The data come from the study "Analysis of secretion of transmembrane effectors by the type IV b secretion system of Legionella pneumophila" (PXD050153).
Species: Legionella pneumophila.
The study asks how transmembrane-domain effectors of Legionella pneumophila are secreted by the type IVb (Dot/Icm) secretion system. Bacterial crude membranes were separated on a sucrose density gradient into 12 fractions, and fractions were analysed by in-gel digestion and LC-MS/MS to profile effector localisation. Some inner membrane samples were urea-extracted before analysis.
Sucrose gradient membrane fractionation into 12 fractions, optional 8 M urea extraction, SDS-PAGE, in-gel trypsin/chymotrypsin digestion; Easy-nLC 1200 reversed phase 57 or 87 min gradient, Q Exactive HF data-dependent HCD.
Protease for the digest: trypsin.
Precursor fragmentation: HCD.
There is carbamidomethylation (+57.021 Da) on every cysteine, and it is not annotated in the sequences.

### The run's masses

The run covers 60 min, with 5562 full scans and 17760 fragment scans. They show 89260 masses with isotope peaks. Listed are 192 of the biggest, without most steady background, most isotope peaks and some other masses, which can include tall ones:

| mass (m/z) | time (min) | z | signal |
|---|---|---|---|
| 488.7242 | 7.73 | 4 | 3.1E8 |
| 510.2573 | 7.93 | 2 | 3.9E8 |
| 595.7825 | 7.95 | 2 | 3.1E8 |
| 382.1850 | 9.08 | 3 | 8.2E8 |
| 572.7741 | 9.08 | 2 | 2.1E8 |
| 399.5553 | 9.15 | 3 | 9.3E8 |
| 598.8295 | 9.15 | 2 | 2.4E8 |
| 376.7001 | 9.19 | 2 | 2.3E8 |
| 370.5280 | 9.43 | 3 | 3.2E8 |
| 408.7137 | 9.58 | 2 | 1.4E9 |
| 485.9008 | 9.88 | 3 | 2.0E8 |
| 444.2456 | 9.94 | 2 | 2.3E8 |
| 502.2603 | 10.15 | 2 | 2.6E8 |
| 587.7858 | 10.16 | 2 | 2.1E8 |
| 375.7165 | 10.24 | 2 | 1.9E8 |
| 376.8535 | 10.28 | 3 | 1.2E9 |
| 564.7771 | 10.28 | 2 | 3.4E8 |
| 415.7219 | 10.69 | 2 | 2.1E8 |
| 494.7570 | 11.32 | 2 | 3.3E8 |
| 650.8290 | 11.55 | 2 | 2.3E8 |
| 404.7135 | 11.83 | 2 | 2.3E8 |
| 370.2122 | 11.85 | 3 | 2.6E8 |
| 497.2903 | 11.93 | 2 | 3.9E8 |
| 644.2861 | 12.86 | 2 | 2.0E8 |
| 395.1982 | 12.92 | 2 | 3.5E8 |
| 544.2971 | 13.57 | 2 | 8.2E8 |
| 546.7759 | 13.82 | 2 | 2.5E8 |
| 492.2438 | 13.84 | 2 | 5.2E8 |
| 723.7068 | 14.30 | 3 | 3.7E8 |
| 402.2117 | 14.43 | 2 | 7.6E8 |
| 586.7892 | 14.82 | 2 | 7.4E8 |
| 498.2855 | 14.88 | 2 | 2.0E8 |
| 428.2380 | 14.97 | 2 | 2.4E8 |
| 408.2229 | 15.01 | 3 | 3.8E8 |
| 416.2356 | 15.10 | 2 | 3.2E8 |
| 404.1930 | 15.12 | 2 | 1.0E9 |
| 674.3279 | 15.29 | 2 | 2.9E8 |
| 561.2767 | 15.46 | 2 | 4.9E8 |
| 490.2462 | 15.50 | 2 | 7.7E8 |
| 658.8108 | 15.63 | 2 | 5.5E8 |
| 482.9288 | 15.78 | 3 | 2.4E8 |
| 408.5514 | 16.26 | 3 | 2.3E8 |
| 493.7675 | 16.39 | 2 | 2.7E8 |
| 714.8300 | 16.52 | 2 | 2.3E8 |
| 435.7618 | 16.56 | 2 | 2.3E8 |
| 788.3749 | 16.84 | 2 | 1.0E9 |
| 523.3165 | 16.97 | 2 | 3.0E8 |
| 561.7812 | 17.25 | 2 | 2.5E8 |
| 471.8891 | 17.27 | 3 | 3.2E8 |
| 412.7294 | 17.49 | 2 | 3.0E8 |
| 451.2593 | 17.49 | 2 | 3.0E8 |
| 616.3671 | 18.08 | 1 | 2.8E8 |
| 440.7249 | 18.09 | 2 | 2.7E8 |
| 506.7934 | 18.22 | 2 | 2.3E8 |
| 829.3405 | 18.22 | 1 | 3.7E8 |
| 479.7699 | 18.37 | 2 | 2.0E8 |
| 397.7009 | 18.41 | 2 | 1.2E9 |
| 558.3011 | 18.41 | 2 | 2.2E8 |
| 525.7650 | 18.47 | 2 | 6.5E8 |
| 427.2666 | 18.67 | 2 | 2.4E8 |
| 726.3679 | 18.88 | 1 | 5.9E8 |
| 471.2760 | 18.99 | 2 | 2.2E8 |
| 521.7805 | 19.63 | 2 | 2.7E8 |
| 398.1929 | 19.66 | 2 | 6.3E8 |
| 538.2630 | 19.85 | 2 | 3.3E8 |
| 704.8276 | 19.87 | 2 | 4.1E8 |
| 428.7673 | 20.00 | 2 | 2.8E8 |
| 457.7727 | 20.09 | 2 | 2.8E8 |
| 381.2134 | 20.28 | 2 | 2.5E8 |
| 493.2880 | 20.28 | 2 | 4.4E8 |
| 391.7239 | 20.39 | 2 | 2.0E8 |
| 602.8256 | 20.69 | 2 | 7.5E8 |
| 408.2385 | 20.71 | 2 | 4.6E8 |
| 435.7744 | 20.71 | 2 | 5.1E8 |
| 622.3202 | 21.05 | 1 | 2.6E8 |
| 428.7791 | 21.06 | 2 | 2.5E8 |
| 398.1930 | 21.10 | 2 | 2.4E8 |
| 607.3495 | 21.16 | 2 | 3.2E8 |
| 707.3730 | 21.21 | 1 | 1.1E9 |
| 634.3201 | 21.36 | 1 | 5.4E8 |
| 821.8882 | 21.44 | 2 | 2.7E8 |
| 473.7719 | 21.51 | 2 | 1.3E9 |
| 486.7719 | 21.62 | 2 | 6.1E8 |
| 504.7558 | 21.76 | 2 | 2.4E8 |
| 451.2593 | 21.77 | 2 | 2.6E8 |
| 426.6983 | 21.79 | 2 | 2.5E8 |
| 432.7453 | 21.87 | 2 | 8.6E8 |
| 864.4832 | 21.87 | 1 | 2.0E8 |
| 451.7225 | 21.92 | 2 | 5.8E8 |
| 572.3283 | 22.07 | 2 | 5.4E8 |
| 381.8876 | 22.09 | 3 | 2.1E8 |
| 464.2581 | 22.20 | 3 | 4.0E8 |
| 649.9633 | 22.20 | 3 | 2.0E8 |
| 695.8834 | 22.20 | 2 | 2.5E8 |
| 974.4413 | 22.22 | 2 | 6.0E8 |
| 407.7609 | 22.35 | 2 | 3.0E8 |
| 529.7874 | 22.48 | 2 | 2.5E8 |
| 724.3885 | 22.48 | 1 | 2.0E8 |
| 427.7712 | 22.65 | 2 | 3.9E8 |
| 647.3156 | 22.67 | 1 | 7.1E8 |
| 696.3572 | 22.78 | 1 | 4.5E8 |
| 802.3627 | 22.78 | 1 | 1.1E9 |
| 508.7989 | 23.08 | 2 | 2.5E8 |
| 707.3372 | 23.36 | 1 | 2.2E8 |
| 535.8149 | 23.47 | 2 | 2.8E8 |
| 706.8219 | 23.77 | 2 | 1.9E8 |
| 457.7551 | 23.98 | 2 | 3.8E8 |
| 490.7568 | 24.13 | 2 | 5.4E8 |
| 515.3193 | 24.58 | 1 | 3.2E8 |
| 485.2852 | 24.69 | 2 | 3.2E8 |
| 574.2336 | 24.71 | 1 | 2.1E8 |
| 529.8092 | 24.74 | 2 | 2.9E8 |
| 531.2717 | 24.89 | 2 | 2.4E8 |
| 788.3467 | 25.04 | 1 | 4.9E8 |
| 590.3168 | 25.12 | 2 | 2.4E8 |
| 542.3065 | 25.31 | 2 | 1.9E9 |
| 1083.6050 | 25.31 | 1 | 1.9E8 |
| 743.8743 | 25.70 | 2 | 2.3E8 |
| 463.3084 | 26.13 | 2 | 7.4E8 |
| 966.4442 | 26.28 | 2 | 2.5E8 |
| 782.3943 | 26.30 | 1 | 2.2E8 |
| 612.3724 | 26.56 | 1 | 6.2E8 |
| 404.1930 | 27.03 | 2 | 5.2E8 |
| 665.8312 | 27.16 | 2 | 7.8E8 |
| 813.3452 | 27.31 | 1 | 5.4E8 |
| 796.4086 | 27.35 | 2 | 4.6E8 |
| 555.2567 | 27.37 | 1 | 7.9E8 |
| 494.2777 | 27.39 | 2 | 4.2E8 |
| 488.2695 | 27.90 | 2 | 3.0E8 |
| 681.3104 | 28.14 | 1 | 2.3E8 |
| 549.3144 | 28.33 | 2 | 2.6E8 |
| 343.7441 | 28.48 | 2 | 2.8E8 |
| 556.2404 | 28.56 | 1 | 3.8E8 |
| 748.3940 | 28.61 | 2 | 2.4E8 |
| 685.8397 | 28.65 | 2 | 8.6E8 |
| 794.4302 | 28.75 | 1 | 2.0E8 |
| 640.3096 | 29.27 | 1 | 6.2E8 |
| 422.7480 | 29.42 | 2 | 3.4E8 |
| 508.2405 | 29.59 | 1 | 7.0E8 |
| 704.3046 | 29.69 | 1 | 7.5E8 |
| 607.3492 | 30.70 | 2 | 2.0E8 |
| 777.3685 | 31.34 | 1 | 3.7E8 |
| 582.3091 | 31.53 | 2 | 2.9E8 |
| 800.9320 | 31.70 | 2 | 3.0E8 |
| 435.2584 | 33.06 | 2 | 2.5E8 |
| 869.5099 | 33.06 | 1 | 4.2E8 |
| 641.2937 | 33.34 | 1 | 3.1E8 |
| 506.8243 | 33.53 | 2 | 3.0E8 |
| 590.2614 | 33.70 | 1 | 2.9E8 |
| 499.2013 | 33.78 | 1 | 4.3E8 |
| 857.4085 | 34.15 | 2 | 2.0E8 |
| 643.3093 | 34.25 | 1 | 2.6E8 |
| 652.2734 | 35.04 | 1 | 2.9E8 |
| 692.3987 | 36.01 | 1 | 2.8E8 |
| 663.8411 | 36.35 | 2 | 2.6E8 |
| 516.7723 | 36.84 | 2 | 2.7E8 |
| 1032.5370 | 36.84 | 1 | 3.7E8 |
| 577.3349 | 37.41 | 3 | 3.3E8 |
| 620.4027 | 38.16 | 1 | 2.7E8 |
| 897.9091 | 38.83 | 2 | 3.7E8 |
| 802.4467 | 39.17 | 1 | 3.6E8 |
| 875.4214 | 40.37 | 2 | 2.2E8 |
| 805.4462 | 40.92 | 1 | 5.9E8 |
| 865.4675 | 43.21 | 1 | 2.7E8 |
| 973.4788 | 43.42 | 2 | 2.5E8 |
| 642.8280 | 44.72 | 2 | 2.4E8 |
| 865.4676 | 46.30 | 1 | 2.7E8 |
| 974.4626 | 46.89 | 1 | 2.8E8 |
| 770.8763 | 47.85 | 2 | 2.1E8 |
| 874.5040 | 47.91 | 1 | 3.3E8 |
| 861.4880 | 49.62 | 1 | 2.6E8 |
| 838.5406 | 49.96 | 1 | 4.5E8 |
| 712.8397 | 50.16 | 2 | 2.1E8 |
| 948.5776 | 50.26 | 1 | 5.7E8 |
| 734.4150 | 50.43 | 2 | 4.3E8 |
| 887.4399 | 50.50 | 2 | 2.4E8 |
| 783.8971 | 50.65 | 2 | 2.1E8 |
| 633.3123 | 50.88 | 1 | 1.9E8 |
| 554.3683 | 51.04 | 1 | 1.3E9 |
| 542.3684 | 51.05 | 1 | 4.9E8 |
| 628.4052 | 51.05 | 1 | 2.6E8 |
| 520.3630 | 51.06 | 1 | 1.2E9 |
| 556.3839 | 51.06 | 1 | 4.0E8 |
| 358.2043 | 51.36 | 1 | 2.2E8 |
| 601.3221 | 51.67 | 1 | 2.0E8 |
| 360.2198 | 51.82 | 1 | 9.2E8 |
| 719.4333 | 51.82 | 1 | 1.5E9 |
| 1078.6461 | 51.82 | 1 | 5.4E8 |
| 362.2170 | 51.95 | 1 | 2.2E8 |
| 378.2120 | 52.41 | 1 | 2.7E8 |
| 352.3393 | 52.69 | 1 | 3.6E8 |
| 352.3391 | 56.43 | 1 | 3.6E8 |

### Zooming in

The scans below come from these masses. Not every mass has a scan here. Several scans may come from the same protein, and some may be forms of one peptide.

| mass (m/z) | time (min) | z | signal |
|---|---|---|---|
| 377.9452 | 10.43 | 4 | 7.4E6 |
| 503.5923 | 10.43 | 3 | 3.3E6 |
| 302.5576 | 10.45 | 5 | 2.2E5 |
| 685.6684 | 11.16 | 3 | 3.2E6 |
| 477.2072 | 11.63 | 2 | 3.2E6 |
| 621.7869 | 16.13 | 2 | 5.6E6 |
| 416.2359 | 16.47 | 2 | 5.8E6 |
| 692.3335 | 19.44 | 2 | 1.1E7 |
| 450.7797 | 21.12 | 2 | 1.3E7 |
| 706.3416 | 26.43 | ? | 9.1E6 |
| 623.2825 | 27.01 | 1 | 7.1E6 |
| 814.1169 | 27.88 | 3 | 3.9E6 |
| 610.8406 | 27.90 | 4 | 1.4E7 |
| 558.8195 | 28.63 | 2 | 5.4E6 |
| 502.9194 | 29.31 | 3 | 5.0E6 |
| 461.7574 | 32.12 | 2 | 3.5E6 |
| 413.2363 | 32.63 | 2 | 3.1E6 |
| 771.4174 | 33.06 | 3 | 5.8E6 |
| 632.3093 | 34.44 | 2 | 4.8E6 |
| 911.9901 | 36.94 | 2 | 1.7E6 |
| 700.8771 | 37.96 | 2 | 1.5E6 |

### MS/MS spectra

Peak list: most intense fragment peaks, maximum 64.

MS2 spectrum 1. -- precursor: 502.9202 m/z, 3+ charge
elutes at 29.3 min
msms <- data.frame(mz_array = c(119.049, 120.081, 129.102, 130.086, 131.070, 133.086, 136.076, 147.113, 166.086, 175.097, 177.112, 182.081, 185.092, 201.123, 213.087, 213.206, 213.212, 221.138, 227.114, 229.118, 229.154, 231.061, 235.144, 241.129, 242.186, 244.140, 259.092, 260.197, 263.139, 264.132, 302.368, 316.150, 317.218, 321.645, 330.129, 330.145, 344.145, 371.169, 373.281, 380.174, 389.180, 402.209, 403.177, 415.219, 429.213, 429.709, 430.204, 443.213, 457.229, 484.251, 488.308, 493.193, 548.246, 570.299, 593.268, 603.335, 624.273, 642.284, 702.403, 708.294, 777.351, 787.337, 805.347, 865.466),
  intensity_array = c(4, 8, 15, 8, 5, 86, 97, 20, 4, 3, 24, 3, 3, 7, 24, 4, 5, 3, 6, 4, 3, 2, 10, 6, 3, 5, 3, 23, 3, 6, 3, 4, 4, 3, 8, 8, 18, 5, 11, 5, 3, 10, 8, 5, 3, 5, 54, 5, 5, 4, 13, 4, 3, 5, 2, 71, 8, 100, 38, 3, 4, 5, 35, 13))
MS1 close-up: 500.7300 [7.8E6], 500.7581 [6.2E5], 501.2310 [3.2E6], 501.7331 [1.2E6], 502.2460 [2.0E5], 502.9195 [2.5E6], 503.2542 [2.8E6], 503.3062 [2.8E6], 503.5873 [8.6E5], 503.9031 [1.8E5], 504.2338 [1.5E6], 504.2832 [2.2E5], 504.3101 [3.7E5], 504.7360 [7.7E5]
Proposed peptide: SRGEPDYVDDILK
Estimated confidence: 0.99
Competing matches: none found
Protein: DNA translocase FtsK (JBJ86_14875, A0A129WBF9)
Ions assigned:
147.113 → y1
260.197 → y2
373.281 → y3
488.308 → y4
603.335 → y5
702.403 → y6
865.466 → y7
244.140 → b2
430.204 → b4
264.132 → b5++
642.284 → b6
321.645 → b6++
805.347 → b7
403.177 → b7++
129.102 → y1-H2O
130.086 → y1-NH3
242.186 → y2-H2O
227.114 → b2-NH3
787.337 → b7-H2O
402.209 → a4
777.351 → a7
185.092 → PD-CO internal
201.123 → DI-CO internal
213.087 → PD internal
229.118 → DI internal
231.061 → DD internal
235.144 → YV-CO internal
263.139 → YV internal
330.129 → VDD internal
344.145 → DDI internal
443.213 → VDDI internal
457.229 → DDIL internal
493.193 → DYVD internal
136.076 → Imm-Y

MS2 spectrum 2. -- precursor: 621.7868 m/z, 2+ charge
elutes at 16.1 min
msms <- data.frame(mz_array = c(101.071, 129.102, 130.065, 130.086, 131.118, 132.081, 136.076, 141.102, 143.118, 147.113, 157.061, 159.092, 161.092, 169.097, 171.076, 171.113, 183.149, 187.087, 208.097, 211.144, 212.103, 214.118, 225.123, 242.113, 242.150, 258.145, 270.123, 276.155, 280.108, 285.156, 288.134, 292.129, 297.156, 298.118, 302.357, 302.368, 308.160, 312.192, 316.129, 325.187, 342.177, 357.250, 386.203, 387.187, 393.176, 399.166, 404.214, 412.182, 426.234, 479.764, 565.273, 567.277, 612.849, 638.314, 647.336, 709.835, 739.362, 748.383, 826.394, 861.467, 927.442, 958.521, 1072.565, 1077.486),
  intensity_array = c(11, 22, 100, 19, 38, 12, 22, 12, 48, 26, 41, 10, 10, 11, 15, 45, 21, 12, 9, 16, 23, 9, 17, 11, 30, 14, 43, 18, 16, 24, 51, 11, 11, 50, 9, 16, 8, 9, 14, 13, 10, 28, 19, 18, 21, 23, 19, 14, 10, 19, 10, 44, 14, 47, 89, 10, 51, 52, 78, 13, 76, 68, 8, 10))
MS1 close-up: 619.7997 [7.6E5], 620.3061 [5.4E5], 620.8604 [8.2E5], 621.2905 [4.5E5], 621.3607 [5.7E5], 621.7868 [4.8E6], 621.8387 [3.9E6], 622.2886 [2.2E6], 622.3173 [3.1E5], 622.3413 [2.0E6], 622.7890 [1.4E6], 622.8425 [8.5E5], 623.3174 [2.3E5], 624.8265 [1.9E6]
Proposed peptide: EWTSTAYQEK
Estimated confidence: 0.99
Competing matches: none found
Protein: Efflux pump membrane transporter (JBJ86_00030, A0AAN5PCV6)
Ions assigned:
147.113 → y1
276.155 → y2
404.214 → y3
567.277 → y4
638.314 → y5
739.362 → y6
826.394 → y7
927.442 → y8
316.129 → b2
129.102 → y1-H2O
130.086 → y1-NH3
258.145 → y2-H2O
386.203 → y3-H2O
387.187 → y3-NH3
298.118 → b2-H2O
399.166 → b3-H2O
288.134 → a2
101.071 → Imm-Q
136.076 → Imm-Y
159.092 → Imm-W

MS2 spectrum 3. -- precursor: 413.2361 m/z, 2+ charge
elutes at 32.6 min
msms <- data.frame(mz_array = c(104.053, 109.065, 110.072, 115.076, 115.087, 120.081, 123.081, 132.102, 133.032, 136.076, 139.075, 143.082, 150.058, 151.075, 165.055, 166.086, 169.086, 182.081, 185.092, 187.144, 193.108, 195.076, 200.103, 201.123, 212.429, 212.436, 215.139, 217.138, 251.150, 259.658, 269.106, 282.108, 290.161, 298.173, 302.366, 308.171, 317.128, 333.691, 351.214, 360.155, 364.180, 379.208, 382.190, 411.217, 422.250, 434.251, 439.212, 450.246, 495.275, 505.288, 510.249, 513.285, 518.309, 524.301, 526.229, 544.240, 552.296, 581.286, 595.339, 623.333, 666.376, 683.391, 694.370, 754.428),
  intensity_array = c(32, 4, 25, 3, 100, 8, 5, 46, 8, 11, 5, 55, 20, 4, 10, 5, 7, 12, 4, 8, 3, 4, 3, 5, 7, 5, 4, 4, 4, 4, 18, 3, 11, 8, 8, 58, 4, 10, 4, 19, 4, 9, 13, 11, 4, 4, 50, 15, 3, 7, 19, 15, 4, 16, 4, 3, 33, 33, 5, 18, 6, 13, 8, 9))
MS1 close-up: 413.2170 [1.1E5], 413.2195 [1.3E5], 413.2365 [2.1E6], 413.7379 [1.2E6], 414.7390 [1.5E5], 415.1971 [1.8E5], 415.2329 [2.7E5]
Proposed peptide: AAGIHMIL
Estimated confidence: 0.99
Competing matches: none found
Protein: DNA translocase FtsK (JBJ86_14875, A0A129WBF9)
Ions assigned:
132.102 → y1
513.285 → y4
683.391 → y6
754.428 → y7
143.082 → b2
200.103 → b3
450.246 → b5
581.286 → b6
694.370 → b7
495.275 → y4-H2O
115.087 → a2
422.250 → a5
666.376 → a7
251.150 → IH internal
269.106 → HM internal
308.171 → GIH internal
379.208 → AGIH internal
382.190 → IHM internal
439.212 → GIHM internal
104.053 → Imm-M
110.072 → Imm-H

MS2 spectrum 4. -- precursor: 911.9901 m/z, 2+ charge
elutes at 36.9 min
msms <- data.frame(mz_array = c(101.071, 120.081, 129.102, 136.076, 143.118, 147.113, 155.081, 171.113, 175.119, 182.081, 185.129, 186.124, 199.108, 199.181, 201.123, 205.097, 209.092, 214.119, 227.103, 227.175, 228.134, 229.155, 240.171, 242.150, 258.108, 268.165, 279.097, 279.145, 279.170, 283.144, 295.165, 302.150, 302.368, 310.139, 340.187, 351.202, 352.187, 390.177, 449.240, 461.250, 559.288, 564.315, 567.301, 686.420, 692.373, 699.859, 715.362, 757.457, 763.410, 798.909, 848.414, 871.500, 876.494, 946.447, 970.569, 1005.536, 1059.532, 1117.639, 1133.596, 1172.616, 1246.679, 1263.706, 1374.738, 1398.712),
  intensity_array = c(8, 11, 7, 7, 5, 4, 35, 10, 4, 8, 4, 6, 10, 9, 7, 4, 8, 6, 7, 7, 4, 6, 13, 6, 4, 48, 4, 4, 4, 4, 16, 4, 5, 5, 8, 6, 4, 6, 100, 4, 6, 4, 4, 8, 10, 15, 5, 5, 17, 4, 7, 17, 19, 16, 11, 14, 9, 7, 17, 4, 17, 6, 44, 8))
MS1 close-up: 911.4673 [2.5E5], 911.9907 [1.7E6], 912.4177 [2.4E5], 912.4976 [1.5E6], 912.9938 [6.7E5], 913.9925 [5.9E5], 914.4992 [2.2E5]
Proposed peptide: AILEHGAAIEQLQPGLY
Estimated confidence: 0.99
Competing matches: none found
Protein: Uncharacterized protein (Q8RNQ1)
Ions assigned:
182.081 → y1
295.165 → y2
352.187 → y3
449.240 → y4
185.129 → b2
564.315 → b5
692.373 → b7
763.410 → b8
876.494 → b9
1005.536 → b10
1133.596 → b11
567.301 → b11++
1246.679 → b12
1374.738 → b13
143.118 → GL-CO internal
155.081 → PG internal
171.113 → GL internal
199.181 → IL-CO internal
227.175 → IL internal
242.150 → QL internal
258.108 → EQ internal
268.165 → PGL internal
101.071 → Imm-Q
136.076 → Imm-Y

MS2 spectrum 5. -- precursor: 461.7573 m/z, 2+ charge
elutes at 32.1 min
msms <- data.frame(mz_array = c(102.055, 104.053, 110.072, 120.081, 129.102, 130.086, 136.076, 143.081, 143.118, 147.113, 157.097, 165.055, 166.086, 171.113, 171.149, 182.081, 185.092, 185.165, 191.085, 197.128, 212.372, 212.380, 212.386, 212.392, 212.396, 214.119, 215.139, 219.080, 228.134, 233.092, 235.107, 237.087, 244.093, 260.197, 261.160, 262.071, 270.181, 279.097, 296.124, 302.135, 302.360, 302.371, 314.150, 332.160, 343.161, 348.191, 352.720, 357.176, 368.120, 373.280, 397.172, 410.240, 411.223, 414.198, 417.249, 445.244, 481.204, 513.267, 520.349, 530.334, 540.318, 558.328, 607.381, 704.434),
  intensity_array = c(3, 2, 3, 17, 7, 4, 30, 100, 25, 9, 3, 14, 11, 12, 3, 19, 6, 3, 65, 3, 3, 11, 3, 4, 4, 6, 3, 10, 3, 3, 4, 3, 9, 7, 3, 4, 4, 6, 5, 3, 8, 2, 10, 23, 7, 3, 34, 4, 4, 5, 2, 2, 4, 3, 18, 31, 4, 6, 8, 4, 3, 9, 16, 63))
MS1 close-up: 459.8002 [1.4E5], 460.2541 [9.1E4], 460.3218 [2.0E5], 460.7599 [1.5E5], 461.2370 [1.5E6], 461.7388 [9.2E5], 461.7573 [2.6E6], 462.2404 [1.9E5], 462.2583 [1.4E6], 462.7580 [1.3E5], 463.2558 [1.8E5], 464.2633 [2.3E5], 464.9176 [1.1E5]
Proposed peptide: SMPSFIIK
Estimated confidence: 0.95
Competing matches: none found
Protein: DNA translocase FtsK (JBJ86_14875, A0A129WBF9)
Ions assigned:
147.113 → y1
260.197 → y2
373.280 → y3
520.349 → y4
607.381 → y5
704.434 → y6
352.720 → y6++
219.080 → b2
129.102 → y1-H2O
130.086 → y1-NH3
191.085 → a2
314.150 → PSF-H2O internal
332.160 → PSF internal
348.191 → SFI internal
445.244 → PSFI internal
558.328 → PSFII internal
104.053 → Imm-M
120.081 → Imm-F

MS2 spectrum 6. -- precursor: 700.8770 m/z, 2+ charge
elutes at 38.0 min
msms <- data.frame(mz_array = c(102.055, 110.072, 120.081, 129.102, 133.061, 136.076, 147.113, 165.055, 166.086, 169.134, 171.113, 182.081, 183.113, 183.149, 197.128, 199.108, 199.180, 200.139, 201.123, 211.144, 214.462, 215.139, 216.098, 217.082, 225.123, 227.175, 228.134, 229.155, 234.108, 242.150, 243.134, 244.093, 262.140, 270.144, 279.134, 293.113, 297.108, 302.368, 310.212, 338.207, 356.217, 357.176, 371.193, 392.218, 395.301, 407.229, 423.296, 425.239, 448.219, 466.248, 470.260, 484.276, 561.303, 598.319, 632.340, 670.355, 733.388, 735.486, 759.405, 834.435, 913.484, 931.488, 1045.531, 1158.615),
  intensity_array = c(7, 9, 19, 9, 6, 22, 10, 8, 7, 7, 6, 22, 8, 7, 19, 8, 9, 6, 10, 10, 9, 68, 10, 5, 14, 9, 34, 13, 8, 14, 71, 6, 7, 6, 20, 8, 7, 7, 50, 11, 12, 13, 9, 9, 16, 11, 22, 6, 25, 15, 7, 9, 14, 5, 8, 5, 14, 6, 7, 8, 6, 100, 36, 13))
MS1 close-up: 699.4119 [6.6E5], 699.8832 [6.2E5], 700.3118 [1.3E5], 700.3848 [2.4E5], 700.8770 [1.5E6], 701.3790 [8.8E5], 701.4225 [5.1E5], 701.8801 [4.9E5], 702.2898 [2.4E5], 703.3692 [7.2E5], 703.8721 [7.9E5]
Proposed peptide: ELLNPTTAIWDK
Estimated confidence: 0.99
Competing matches: none found
Protein: Uncharacterized protein (Q8RNQ1)
Ions assigned:
147.113 → y1
262.140 → y2
448.219 → y3
561.303 → y4
632.340 → y5
733.388 → y6
834.435 → y7
931.488 → y8
466.248 → y8++
1045.531 → y9
1158.615 → y10
243.134 → b2
356.217 → b3
470.260 → b4
129.102 → y1-H2O
913.484 → y8-H2O
225.123 → b2-H2O
338.207 → b3-H2O
102.055 → a1
215.139 → a2
171.113 → PT-CO internal
199.108 → PT internal
199.180 → LL-CO internal
200.139 → LN-CO internal
227.175 → LL internal
228.134 → LN internal
371.193 → PTTA internal
484.276 → PTTAI internal
670.355 → PTTAIW internal

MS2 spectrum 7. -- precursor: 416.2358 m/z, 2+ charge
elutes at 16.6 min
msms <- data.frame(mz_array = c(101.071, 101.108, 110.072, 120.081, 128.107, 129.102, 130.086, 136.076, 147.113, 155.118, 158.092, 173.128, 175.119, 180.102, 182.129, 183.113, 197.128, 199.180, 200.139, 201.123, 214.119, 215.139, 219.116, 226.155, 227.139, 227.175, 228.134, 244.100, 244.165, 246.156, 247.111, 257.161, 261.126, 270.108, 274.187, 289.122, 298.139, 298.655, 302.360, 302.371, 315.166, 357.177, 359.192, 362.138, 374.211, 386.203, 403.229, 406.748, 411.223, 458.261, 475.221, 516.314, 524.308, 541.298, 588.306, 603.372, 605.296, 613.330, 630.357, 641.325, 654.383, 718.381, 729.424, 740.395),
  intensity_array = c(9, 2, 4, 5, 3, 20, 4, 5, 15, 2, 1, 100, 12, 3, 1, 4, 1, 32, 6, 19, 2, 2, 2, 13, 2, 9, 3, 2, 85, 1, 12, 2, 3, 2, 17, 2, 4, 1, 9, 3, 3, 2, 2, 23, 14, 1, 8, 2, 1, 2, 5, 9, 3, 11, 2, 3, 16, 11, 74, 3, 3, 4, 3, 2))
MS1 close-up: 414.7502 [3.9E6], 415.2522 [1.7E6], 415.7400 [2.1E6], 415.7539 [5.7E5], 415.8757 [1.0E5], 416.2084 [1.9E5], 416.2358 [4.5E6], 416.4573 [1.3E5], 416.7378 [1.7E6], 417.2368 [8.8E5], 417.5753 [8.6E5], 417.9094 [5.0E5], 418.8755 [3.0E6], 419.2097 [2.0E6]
Proposed peptide: LIM[+15.9949]VDPK
Estimated confidence: 0.99
Competing matches: none found
Protein: DNA translocase FtsK (JBJ86_14875, A0A129WBF9)
Ions assigned:
147.113 → y1
244.165 → y2
359.192 → y3
458.261 → y4
605.296 → y5
718.381 → y6
227.175 → b2
374.211 → b3
588.306 → b5
129.102 → y1-H2O
130.086 → y1-NH3
226.155 → y2-H2O
227.139 → y2-NH3
541.298 → y5-CH4SO
654.383 → y6-CH4SO
524.308 → b5-CH4SO
199.180 → a2
362.138 → M[+15.9949]VD internal
475.221 → IM[+15.9949]VD internal
101.108 → Imm-K

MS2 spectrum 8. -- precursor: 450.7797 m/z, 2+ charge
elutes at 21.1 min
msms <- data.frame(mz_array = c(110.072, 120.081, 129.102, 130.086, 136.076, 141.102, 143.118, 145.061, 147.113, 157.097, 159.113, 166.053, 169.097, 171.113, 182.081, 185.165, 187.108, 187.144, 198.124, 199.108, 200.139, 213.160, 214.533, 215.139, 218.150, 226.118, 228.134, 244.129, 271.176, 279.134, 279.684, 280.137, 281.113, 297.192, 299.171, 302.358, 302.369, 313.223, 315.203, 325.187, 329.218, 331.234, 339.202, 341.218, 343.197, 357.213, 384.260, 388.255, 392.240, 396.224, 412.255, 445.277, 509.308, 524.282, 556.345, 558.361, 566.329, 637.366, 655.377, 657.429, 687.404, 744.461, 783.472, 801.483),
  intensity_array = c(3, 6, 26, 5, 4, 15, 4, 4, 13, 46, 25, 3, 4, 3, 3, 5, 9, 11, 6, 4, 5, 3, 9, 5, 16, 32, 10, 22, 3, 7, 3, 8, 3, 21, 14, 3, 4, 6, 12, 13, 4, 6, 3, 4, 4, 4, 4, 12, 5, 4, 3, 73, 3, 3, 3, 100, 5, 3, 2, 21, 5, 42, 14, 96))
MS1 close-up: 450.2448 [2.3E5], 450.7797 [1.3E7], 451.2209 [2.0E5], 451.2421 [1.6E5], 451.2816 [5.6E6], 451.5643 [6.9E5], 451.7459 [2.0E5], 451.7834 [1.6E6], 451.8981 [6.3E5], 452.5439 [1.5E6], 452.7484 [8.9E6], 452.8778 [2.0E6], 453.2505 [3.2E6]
Proposed peptide: VGSVIGGLAK
Estimated confidence: 0.99
Competing matches: none found
Protein: Lpg2844 family Dot/Icm T4SS effector (JBJ86_04080, A0AAN5PEE5)
Ions assigned:
147.113 → y1
218.150 → y2
331.234 → y3
388.255 → y4
445.277 → y5
558.361 → y6
279.684 → y6++
657.429 → y7
329.218 → y7++
744.461 → y8
801.483 → y9
157.097 → b2
244.129 → b3
343.197 → b4
130.086 → y1-NH3
200.139 → y2-H2O
313.223 → y3-H2O
783.472 → y9-H2O
392.240 → y9-H2O++
226.118 → b3-H2O
325.187 → b4-H2O
129.102 → a2
315.203 → a4
143.118 → IG-CO internal
145.061 → GS internal
159.113 → SV-CO internal
169.097 → SV-H2O internal
171.113 → IG internal
185.165 → VI-CO internal
187.108 → SV internal
213.160 → VI internal
228.134 → IGG internal
299.171 → GGLA internal
341.218 → IGGL internal
357.213 → GSVI internal

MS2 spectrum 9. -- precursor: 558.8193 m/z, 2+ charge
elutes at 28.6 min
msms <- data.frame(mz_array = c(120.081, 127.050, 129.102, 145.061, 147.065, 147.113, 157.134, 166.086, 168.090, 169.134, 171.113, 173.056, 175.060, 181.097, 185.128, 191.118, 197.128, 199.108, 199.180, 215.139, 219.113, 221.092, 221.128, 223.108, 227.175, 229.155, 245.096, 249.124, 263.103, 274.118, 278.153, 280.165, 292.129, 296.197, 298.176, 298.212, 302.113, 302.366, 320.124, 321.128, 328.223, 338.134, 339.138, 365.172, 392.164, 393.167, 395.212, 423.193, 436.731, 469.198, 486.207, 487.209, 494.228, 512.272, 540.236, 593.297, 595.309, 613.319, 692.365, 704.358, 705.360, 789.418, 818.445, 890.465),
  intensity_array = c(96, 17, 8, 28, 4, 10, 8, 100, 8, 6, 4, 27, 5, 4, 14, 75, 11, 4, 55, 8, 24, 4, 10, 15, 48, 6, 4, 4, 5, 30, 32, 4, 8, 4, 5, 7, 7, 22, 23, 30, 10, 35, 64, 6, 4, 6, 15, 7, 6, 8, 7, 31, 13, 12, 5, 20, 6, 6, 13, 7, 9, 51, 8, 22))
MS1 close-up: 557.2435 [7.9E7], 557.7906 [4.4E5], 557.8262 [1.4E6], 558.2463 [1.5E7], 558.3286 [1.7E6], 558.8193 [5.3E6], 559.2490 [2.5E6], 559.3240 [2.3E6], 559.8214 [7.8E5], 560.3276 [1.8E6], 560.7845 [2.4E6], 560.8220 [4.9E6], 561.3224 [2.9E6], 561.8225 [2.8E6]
Proposed peptide: LLTPVVTDMK
Estimated confidence: 0.99
Competing matches: none found
Protein: DNA translocase FtsK (JBJ86_14875, A0A129WBF9)
Ions assigned:
147.113 → y1
278.153 → y2
494.228 → y4
593.297 → y5
692.365 → y6
789.418 → y7
395.212 → y7++
890.465 → y8
227.175 → b2
328.223 → b3
129.102 → y1-H2O
436.731 → y8-H2O++
199.180 → a2
280.165 → TPV-H2O internal
296.197 → PVV internal
298.176 → TPV internal
512.272 → PVVTD internal

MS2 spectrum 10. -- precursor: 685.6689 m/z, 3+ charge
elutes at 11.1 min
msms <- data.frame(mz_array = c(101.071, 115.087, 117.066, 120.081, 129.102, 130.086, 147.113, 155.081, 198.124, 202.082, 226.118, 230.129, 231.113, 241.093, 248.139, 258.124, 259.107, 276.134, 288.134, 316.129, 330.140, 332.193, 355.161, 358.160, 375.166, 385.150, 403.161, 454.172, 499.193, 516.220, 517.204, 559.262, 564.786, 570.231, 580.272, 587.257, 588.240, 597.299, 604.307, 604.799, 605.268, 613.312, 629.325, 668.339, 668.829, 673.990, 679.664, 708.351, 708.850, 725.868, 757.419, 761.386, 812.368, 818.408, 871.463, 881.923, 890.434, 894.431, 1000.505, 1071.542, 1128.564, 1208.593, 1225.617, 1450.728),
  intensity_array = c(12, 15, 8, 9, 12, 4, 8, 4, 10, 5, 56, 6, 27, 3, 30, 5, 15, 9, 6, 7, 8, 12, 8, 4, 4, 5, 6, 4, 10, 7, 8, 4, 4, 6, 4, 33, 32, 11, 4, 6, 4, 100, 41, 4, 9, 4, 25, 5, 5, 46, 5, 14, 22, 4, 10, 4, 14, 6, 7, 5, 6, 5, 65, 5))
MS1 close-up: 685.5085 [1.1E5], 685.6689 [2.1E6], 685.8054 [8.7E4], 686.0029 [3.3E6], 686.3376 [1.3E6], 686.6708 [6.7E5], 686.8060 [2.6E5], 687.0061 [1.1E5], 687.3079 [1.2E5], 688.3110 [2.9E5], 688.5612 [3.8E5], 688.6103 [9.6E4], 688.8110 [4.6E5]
Proposed peptide: QFGSNAPQPGAENKPAEGQK
Estimated confidence: 0.99
Competing matches: none found
Protein: Lpg2844 family Dot/Icm T4SS effector (JBJ86_04080, A0AAN5PEE5)
Ions assigned:
147.113 → y1
332.193 → y3
629.325 → y6
757.419 → y7
871.463 → y8
1000.505 → y9
1071.542 → y10
1128.564 → y11
564.786 → y11++
1225.617 → y12
613.312 → y12++
1450.728 → y14
725.868 → y14++
761.386 → y15++
818.408 → y16++
890.434 → y18++
276.134 → b2
605.268 → b6
129.102 → y1-H2O
130.086 → y1-NH3
1208.593 → y12-NH3
604.307 → y12-H2O++
604.799 → y12-NH3++
668.339 → y13-H2O++
668.829 → y13-NH3++
258.124 → b2-H2O
259.107 → b2-NH3
316.129 → b3-NH3
403.161 → b4-NH3
516.220 → b5-H2O
517.204 → b5-NH3
587.257 → b6-H2O
588.240 → b6-NH3
812.368 → b8-H2O
101.071 → a1
248.139 → a2
679.664 → p-H2O+++
155.081 → PG internal
198.124 → PQ-CO internal
202.082 → SN internal
226.118 → PQ internal
330.140 → GSNA internal
355.161 → PGAE internal
580.272 → PQPGAE internal
597.299 → PGAENK internal
120.081 → Imm-F

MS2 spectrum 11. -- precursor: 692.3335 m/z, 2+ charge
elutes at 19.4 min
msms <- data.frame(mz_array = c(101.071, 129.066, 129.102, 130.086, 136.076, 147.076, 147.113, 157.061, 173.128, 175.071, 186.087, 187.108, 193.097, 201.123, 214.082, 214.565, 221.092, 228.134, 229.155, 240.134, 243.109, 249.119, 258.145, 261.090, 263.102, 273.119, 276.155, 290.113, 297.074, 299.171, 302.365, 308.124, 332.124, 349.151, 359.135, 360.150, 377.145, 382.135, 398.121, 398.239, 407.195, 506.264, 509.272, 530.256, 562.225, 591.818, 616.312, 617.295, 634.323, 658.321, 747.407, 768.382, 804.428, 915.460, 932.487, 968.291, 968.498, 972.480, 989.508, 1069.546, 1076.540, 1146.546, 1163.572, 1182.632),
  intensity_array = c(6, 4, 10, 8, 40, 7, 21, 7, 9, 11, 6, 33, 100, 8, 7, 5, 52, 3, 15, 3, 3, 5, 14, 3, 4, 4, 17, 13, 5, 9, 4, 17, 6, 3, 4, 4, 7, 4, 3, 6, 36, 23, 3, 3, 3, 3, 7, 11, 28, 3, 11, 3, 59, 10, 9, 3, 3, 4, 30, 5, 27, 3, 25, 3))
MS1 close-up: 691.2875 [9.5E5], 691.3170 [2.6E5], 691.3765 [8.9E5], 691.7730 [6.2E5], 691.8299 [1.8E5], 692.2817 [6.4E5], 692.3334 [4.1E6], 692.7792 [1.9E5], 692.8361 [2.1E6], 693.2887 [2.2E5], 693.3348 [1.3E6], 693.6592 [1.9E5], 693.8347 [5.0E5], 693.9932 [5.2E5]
Proposed peptide: GYSSGQGIQVMEK
Estimated confidence: 0.99
Competing matches: none found
Protein: Efflux pump membrane transporter (JBJ86_00030, A0AAN5PCV6)
Ions assigned:
147.113 → y1
276.155 → y2
407.195 → y3
506.264 → y4
634.323 → y5
747.407 → y6
804.428 → y7
932.487 → y8
989.508 → y9
1076.540 → y10
1163.572 → y11
221.092 → b2
308.124 → b3
129.102 → y1-H2O
130.086 → y1-NH3
258.145 → y2-H2O
616.312 → y5-H2O
617.295 → y5-NH3
915.460 → y8-NH3
972.480 → y9-NH3
530.256 → y10-NH3++
1146.546 → y11-NH3
290.113 → b3-H2O
377.145 → b4-H2O
562.225 → b6-H2O
193.097 → a2
147.076 → SS-CO internal
157.061 → SS-H2O internal
175.071 → SS internal
186.087 → GQ internal
228.134 → QV internal
243.109 → GQG internal
261.090 → ME internal
273.119 → SGQ internal
299.171 → QGI internal
360.150 → SSGQ internal
398.239 → GIQV internal
101.071 → Imm-Q
136.076 → Imm-Y

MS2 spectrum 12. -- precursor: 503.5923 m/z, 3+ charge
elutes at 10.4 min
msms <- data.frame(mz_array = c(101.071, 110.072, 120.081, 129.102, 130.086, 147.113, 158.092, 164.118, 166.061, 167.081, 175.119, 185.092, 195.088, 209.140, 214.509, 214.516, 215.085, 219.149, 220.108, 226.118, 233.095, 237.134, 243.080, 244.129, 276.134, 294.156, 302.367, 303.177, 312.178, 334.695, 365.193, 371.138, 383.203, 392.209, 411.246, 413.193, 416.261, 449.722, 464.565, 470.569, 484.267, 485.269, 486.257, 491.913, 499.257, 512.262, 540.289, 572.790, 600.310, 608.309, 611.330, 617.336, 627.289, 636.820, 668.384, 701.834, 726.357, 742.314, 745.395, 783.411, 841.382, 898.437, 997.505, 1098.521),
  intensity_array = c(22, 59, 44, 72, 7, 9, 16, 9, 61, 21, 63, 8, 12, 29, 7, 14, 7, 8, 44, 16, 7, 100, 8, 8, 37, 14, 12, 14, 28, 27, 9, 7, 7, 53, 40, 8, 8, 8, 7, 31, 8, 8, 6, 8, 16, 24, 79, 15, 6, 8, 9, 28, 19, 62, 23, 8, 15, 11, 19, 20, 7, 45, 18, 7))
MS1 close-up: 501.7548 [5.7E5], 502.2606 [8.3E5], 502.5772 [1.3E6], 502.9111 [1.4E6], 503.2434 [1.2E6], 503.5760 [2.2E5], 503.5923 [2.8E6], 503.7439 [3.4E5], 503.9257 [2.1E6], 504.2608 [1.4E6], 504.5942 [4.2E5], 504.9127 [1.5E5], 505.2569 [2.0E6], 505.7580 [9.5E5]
Proposed peptide: VHGAFVDDKEVHR
Estimated confidence: 0.99
Competing matches: none found
Protein: DNA translocase FtsK (JBJ86_14875, A0A129WBF9)
Ions assigned:
175.119 → y1
312.178 → y2
411.246 → y3
540.289 → y4
668.384 → y5
334.695 → y5++
783.411 → y6
392.209 → y6++
898.437 → y7
449.722 → y7++
997.505 → y8
499.257 → y8++
572.790 → y9++
608.309 → y10++
636.820 → y11++
470.569 → y12+++
237.134 → b2
294.156 → b3
365.193 → b4
512.262 → b5
611.330 → b6
726.357 → b7
841.382 → b8
1098.521 → b10
158.092 → y1-NH3
383.203 → y6-H2O++
209.140 → a2
484.267 → a5
195.088 → HG internal
244.129 → DK internal
276.134 → GAF internal
413.193 → HGAF internal
110.072 → Imm-H
120.081 → Imm-F

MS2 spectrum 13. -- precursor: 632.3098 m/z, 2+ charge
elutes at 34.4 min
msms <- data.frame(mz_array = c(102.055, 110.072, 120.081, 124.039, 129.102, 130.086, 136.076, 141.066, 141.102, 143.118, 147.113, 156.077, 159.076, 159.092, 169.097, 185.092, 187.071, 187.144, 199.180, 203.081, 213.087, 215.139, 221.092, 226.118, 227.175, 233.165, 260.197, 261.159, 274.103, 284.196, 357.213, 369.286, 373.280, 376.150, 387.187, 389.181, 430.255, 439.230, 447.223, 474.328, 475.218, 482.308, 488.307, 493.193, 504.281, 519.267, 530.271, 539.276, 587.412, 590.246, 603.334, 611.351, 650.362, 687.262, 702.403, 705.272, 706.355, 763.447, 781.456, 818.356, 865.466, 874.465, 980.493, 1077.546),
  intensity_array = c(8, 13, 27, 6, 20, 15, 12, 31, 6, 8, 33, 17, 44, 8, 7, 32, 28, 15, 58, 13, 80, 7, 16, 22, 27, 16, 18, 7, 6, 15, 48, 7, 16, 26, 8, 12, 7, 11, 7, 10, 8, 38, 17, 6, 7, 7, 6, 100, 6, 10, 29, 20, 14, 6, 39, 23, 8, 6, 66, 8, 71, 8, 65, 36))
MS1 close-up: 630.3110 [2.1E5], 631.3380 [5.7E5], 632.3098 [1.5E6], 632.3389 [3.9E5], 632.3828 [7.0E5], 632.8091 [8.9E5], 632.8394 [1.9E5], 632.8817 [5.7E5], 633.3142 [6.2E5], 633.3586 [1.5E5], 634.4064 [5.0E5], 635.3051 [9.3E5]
Against scan 1, this peptide measures about 243.13 Da lighter. Recurring here: that scan's y1, y2, y3, y4, y5, y6 and y7. Moved by the same mass: that scan's b4 to 187.071 (b2 here).
Proposed peptide: GEPDYVDDILK
Estimated confidence: 0.99
Competing matches: none found
Protein: DNA translocase FtsK (JBJ86_14875, A0A129WBF9)
Ions assigned:
147.113 → y1
260.197 → y2
373.280 → y3
488.307 → y4
603.334 → y5
702.403 → y6
865.466 → y7
980.493 → y8
1077.546 → y9
539.276 → y9++
187.071 → b2
129.102 → y1-H2O
130.086 → y1-NH3
530.271 → y9-H2O++
159.076 → a2
376.150 → PDY internal
475.218 → PDYV internal
493.193 → DYVD internal
590.246 → PDYVD internal
705.272 → PDYVDD internal
102.055 → Imm-E
136.076 → Imm-Y

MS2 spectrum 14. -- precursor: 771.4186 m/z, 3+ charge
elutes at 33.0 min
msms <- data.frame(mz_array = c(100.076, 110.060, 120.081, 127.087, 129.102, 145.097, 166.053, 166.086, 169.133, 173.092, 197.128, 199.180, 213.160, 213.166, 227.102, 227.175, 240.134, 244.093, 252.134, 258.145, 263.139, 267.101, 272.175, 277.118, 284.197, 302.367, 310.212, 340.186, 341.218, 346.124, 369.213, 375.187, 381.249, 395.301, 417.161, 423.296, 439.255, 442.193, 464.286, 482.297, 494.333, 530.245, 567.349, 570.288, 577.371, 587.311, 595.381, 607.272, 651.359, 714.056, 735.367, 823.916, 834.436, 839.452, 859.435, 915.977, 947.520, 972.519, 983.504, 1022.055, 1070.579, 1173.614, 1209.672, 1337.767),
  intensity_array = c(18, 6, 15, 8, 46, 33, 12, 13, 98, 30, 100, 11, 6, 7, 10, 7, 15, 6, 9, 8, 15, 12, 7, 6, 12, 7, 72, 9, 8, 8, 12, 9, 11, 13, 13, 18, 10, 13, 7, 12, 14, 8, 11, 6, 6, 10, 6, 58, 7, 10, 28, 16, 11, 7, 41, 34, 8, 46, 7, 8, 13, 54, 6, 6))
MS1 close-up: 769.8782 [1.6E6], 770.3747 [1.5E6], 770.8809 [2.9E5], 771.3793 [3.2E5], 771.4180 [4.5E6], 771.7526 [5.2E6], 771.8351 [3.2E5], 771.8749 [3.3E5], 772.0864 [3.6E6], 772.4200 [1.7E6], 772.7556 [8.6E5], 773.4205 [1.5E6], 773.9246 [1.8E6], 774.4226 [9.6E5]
Proposed peptide: ATPVLIASEEKPEIVKPTNEF
Estimated confidence: 0.99
Competing matches: none found
Protein: DNA translocase FtsK (JBJ86_14875, A0A129WBF9)
Ions assigned:
166.086 → y1
607.272 → y5
735.367 → y6
834.436 → y7
947.520 → y8
1173.614 → y10
587.311 → y10++
651.359 → y11++
823.916 → y14++
859.435 → y15++
915.977 → y16++
972.519 → y17++
1022.055 → y18++
1070.579 → y19++
714.056 → y19+++
173.092 → b2
369.213 → b4
482.297 → b5
595.381 → b6
277.118 → y2-H2O
252.134 → b3-H2O
464.286 → b5-H2O
577.371 → b6-H2O
145.097 → a2
341.218 → a4
169.133 → PV-CO internal
197.128 → PV internal
199.180 → LI-CO internal
213.160 → VL internal
227.102 → PE internal
227.175 → LI internal
240.134 → EK-H2O internal
244.093 → NE internal
258.145 → EK internal
310.212 → PVL internal
340.186 → PEI internal
346.124 → SEE internal
417.161 → ASEE internal
423.296 → PVLI internal
439.255 → PEIV internal
442.193 → PTNE internal
494.333 → PVLIA internal
567.349 → PEIVK internal
120.081 → Imm-F

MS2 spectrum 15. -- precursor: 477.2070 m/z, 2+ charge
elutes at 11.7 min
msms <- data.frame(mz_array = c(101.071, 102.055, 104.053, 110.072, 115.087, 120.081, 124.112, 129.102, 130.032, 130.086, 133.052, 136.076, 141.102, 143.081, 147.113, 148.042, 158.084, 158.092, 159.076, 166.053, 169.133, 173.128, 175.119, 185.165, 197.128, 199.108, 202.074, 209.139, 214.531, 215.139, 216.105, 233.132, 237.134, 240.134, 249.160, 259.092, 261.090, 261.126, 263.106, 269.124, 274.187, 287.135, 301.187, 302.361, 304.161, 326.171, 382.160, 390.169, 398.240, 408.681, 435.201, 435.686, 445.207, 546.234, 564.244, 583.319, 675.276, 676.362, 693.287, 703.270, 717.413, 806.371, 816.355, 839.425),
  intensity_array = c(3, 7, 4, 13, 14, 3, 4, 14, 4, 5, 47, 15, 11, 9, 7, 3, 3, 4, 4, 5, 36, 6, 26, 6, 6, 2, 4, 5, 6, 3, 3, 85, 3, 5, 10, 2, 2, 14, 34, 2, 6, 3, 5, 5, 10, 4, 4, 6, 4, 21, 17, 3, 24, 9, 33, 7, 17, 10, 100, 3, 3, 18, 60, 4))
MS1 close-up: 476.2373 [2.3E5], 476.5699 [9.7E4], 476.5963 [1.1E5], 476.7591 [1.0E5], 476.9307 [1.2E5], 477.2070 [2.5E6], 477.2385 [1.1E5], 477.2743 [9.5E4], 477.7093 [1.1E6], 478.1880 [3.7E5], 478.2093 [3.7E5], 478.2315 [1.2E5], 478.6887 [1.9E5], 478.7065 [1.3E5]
Proposed peptide: M[+15.9949]IEEMER
Estimated confidence: 0.99
Competing matches: none found
Protein: DNA translocase FtsK (JBJ86_14875, A0A129WBF9)
Ions assigned:
175.119 → y1
304.161 → y2
435.201 → y3
564.244 → y4
693.287 → y5
806.371 → y6
261.126 → b2
390.169 → b3
158.092 → y1-NH3
287.135 → y2-NH3
546.234 → y4-H2O
675.276 → y5-H2O
197.128 → b2-CH4SO
326.171 → b3-CH4SO
233.132 → a2
445.207 → p-CH4SO++
259.092 → EE internal
261.090 → EM internal
102.055 → Imm-E
104.053 → Imm-M

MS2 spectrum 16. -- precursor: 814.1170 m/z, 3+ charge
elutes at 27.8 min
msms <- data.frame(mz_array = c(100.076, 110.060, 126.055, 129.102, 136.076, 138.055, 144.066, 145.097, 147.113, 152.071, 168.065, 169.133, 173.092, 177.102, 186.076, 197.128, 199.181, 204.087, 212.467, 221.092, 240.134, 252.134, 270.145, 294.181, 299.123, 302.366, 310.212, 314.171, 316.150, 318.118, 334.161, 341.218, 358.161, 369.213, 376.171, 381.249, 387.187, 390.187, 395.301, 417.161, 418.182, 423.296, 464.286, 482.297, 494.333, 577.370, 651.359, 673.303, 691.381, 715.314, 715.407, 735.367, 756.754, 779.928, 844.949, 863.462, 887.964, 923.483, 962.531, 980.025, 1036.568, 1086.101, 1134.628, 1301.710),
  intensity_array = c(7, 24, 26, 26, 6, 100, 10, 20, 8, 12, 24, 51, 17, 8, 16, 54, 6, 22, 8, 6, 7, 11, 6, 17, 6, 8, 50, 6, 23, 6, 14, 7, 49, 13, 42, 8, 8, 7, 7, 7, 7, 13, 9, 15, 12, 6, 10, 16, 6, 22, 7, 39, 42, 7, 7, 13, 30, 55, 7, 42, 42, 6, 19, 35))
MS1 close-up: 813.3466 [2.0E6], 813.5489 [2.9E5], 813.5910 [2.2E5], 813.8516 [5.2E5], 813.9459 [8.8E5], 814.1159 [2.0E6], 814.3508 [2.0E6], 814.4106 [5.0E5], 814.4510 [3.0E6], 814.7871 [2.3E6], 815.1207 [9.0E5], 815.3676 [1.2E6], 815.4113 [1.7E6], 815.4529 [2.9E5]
Against scan 14, the neutral mass is about 128.10 Da heavier. Recurring here: scan 14's b2, b4 and b5. Moved by the same mass: that scan's y1 to 294.181 (y2 here), y5 to 735.367 (y6 here), y6 to 863.462 (y7 here), y7 to 962.531 (y8 here), y10 to 1301.710 (y11 here).
Proposed peptide: ATPVLIASEEKPEIVKPTNEFK
Estimated confidence: 0.99
Competing matches: none found
Protein: DNA translocase FtsK (JBJ86_14875, A0A129WBF9)
Ions assigned:
147.113 → y1
294.181 → y2
735.367 → y6
863.462 → y7
962.531 → y8
1301.710 → y11
651.359 → y11++
715.407 → y12++
779.928 → y13++
887.964 → y15++
923.483 → y16++
980.025 → y17++
1036.568 → y18++
1086.101 → y19++
1134.628 → y20++
756.754 → y20+++
173.092 → b2
270.145 → b3
369.213 → b4
482.297 → b5
129.102 → y1-H2O
252.134 → b3-H2O
464.286 → b5-H2O
577.370 → b6-H2O
145.097 → a2
341.218 → a4
310.212 → PVL internal
387.187 → EEK internal
417.161 → ASEE internal
423.296 → PVLI internal
494.333 → PVLIA internal

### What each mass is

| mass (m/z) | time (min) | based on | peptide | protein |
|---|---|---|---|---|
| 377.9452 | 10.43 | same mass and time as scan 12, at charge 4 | VHGAFVDDKEVHR | DNA translocase FtsK (A0A129WBF9) |
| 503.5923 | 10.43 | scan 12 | VHGAFVDDKEVHR | DNA translocase FtsK (A0A129WBF9) |
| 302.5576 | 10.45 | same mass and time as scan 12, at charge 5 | VHGAFVDDKEVHR | DNA translocase FtsK (A0A129WBF9) |
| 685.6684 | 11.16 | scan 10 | QFGSNAPQPGAENKPAEGQK | Lpg2844 family Dot/Icm T4SS effector (A0AAN5PEE5) |
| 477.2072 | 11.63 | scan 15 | M[+15.9949]IEEMER | DNA translocase FtsK (A0A129WBF9) |
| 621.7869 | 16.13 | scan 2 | EWTSTAYQEK | Efflux pump membrane transporter (A0AAN5PCV6) |
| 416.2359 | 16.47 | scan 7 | LIM[+15.9949]VDPK | DNA translocase FtsK (A0A129WBF9) |
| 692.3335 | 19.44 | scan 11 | GYSSGQGIQVMEK | Efflux pump membrane transporter (A0AAN5PCV6) |
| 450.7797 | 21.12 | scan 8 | VGSVIGGLAK | Lpg2844 family Dot/Icm T4SS effector (A0AAN5PEE5) |
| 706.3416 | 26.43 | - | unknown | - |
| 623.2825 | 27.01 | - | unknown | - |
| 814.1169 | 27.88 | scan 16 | ATPVLIASEEKPEIVKPTNEFK | DNA translocase FtsK (A0A129WBF9) |
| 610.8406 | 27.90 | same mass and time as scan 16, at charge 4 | ATPVLIASEEKPEIVKPTNEFK | DNA translocase FtsK (A0A129WBF9) |
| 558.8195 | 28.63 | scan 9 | LLTPVVTDMK | DNA translocase FtsK (A0A129WBF9) |
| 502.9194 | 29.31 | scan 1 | SRGEPDYVDDILK | DNA translocase FtsK (A0A129WBF9) |
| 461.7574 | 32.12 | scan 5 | SMPSFIIK | DNA translocase FtsK (A0A129WBF9) |
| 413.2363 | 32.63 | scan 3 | AAGIHMIL | DNA translocase FtsK (A0A129WBF9) |
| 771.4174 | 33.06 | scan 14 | ATPVLIASEEKPEIVKPTNEF | DNA translocase FtsK (A0A129WBF9) |
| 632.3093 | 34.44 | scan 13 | GEPDYVDDILK | DNA translocase FtsK (A0A129WBF9) |
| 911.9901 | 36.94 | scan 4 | AILEHGAAIEQLQPGLY | Uncharacterized protein (Q8RNQ1) |
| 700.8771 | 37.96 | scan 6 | ELLNPTTAIWDK | Uncharacterized protein (Q8RNQ1) |

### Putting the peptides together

- Scans 1, 3, 5, 7, 9, 12, 13, 14, 15 and 16: 10 peptides of DNA translocase FtsK (JBJ86_14875, A0A129WBF9). These scans cover residues 16-23, 264-285, 479-485, 498-507, 607-614, 677-689, 696-708 and 766-772 of its 794 residues.
- Scans 2 and 11: 2 peptides of Efflux pump membrane transporter (JBJ86_00030, A0AAN5PCV6). These scans cover residues 843-855 and 868-877 of its 1050 residues.
- Scans 4 and 6: 2 peptides of Uncharacterized protein (Q8RNQ1). These scans cover residues 246-257 and 388-404 of its 559 residues.
- Scans 8 and 10: 2 peptides of Lpg2844 family Dot/Icm T4SS effector (JBJ86_04080, A0AAN5PEE5). These scans cover residues 38-47 and 60-79 of its 361 residues.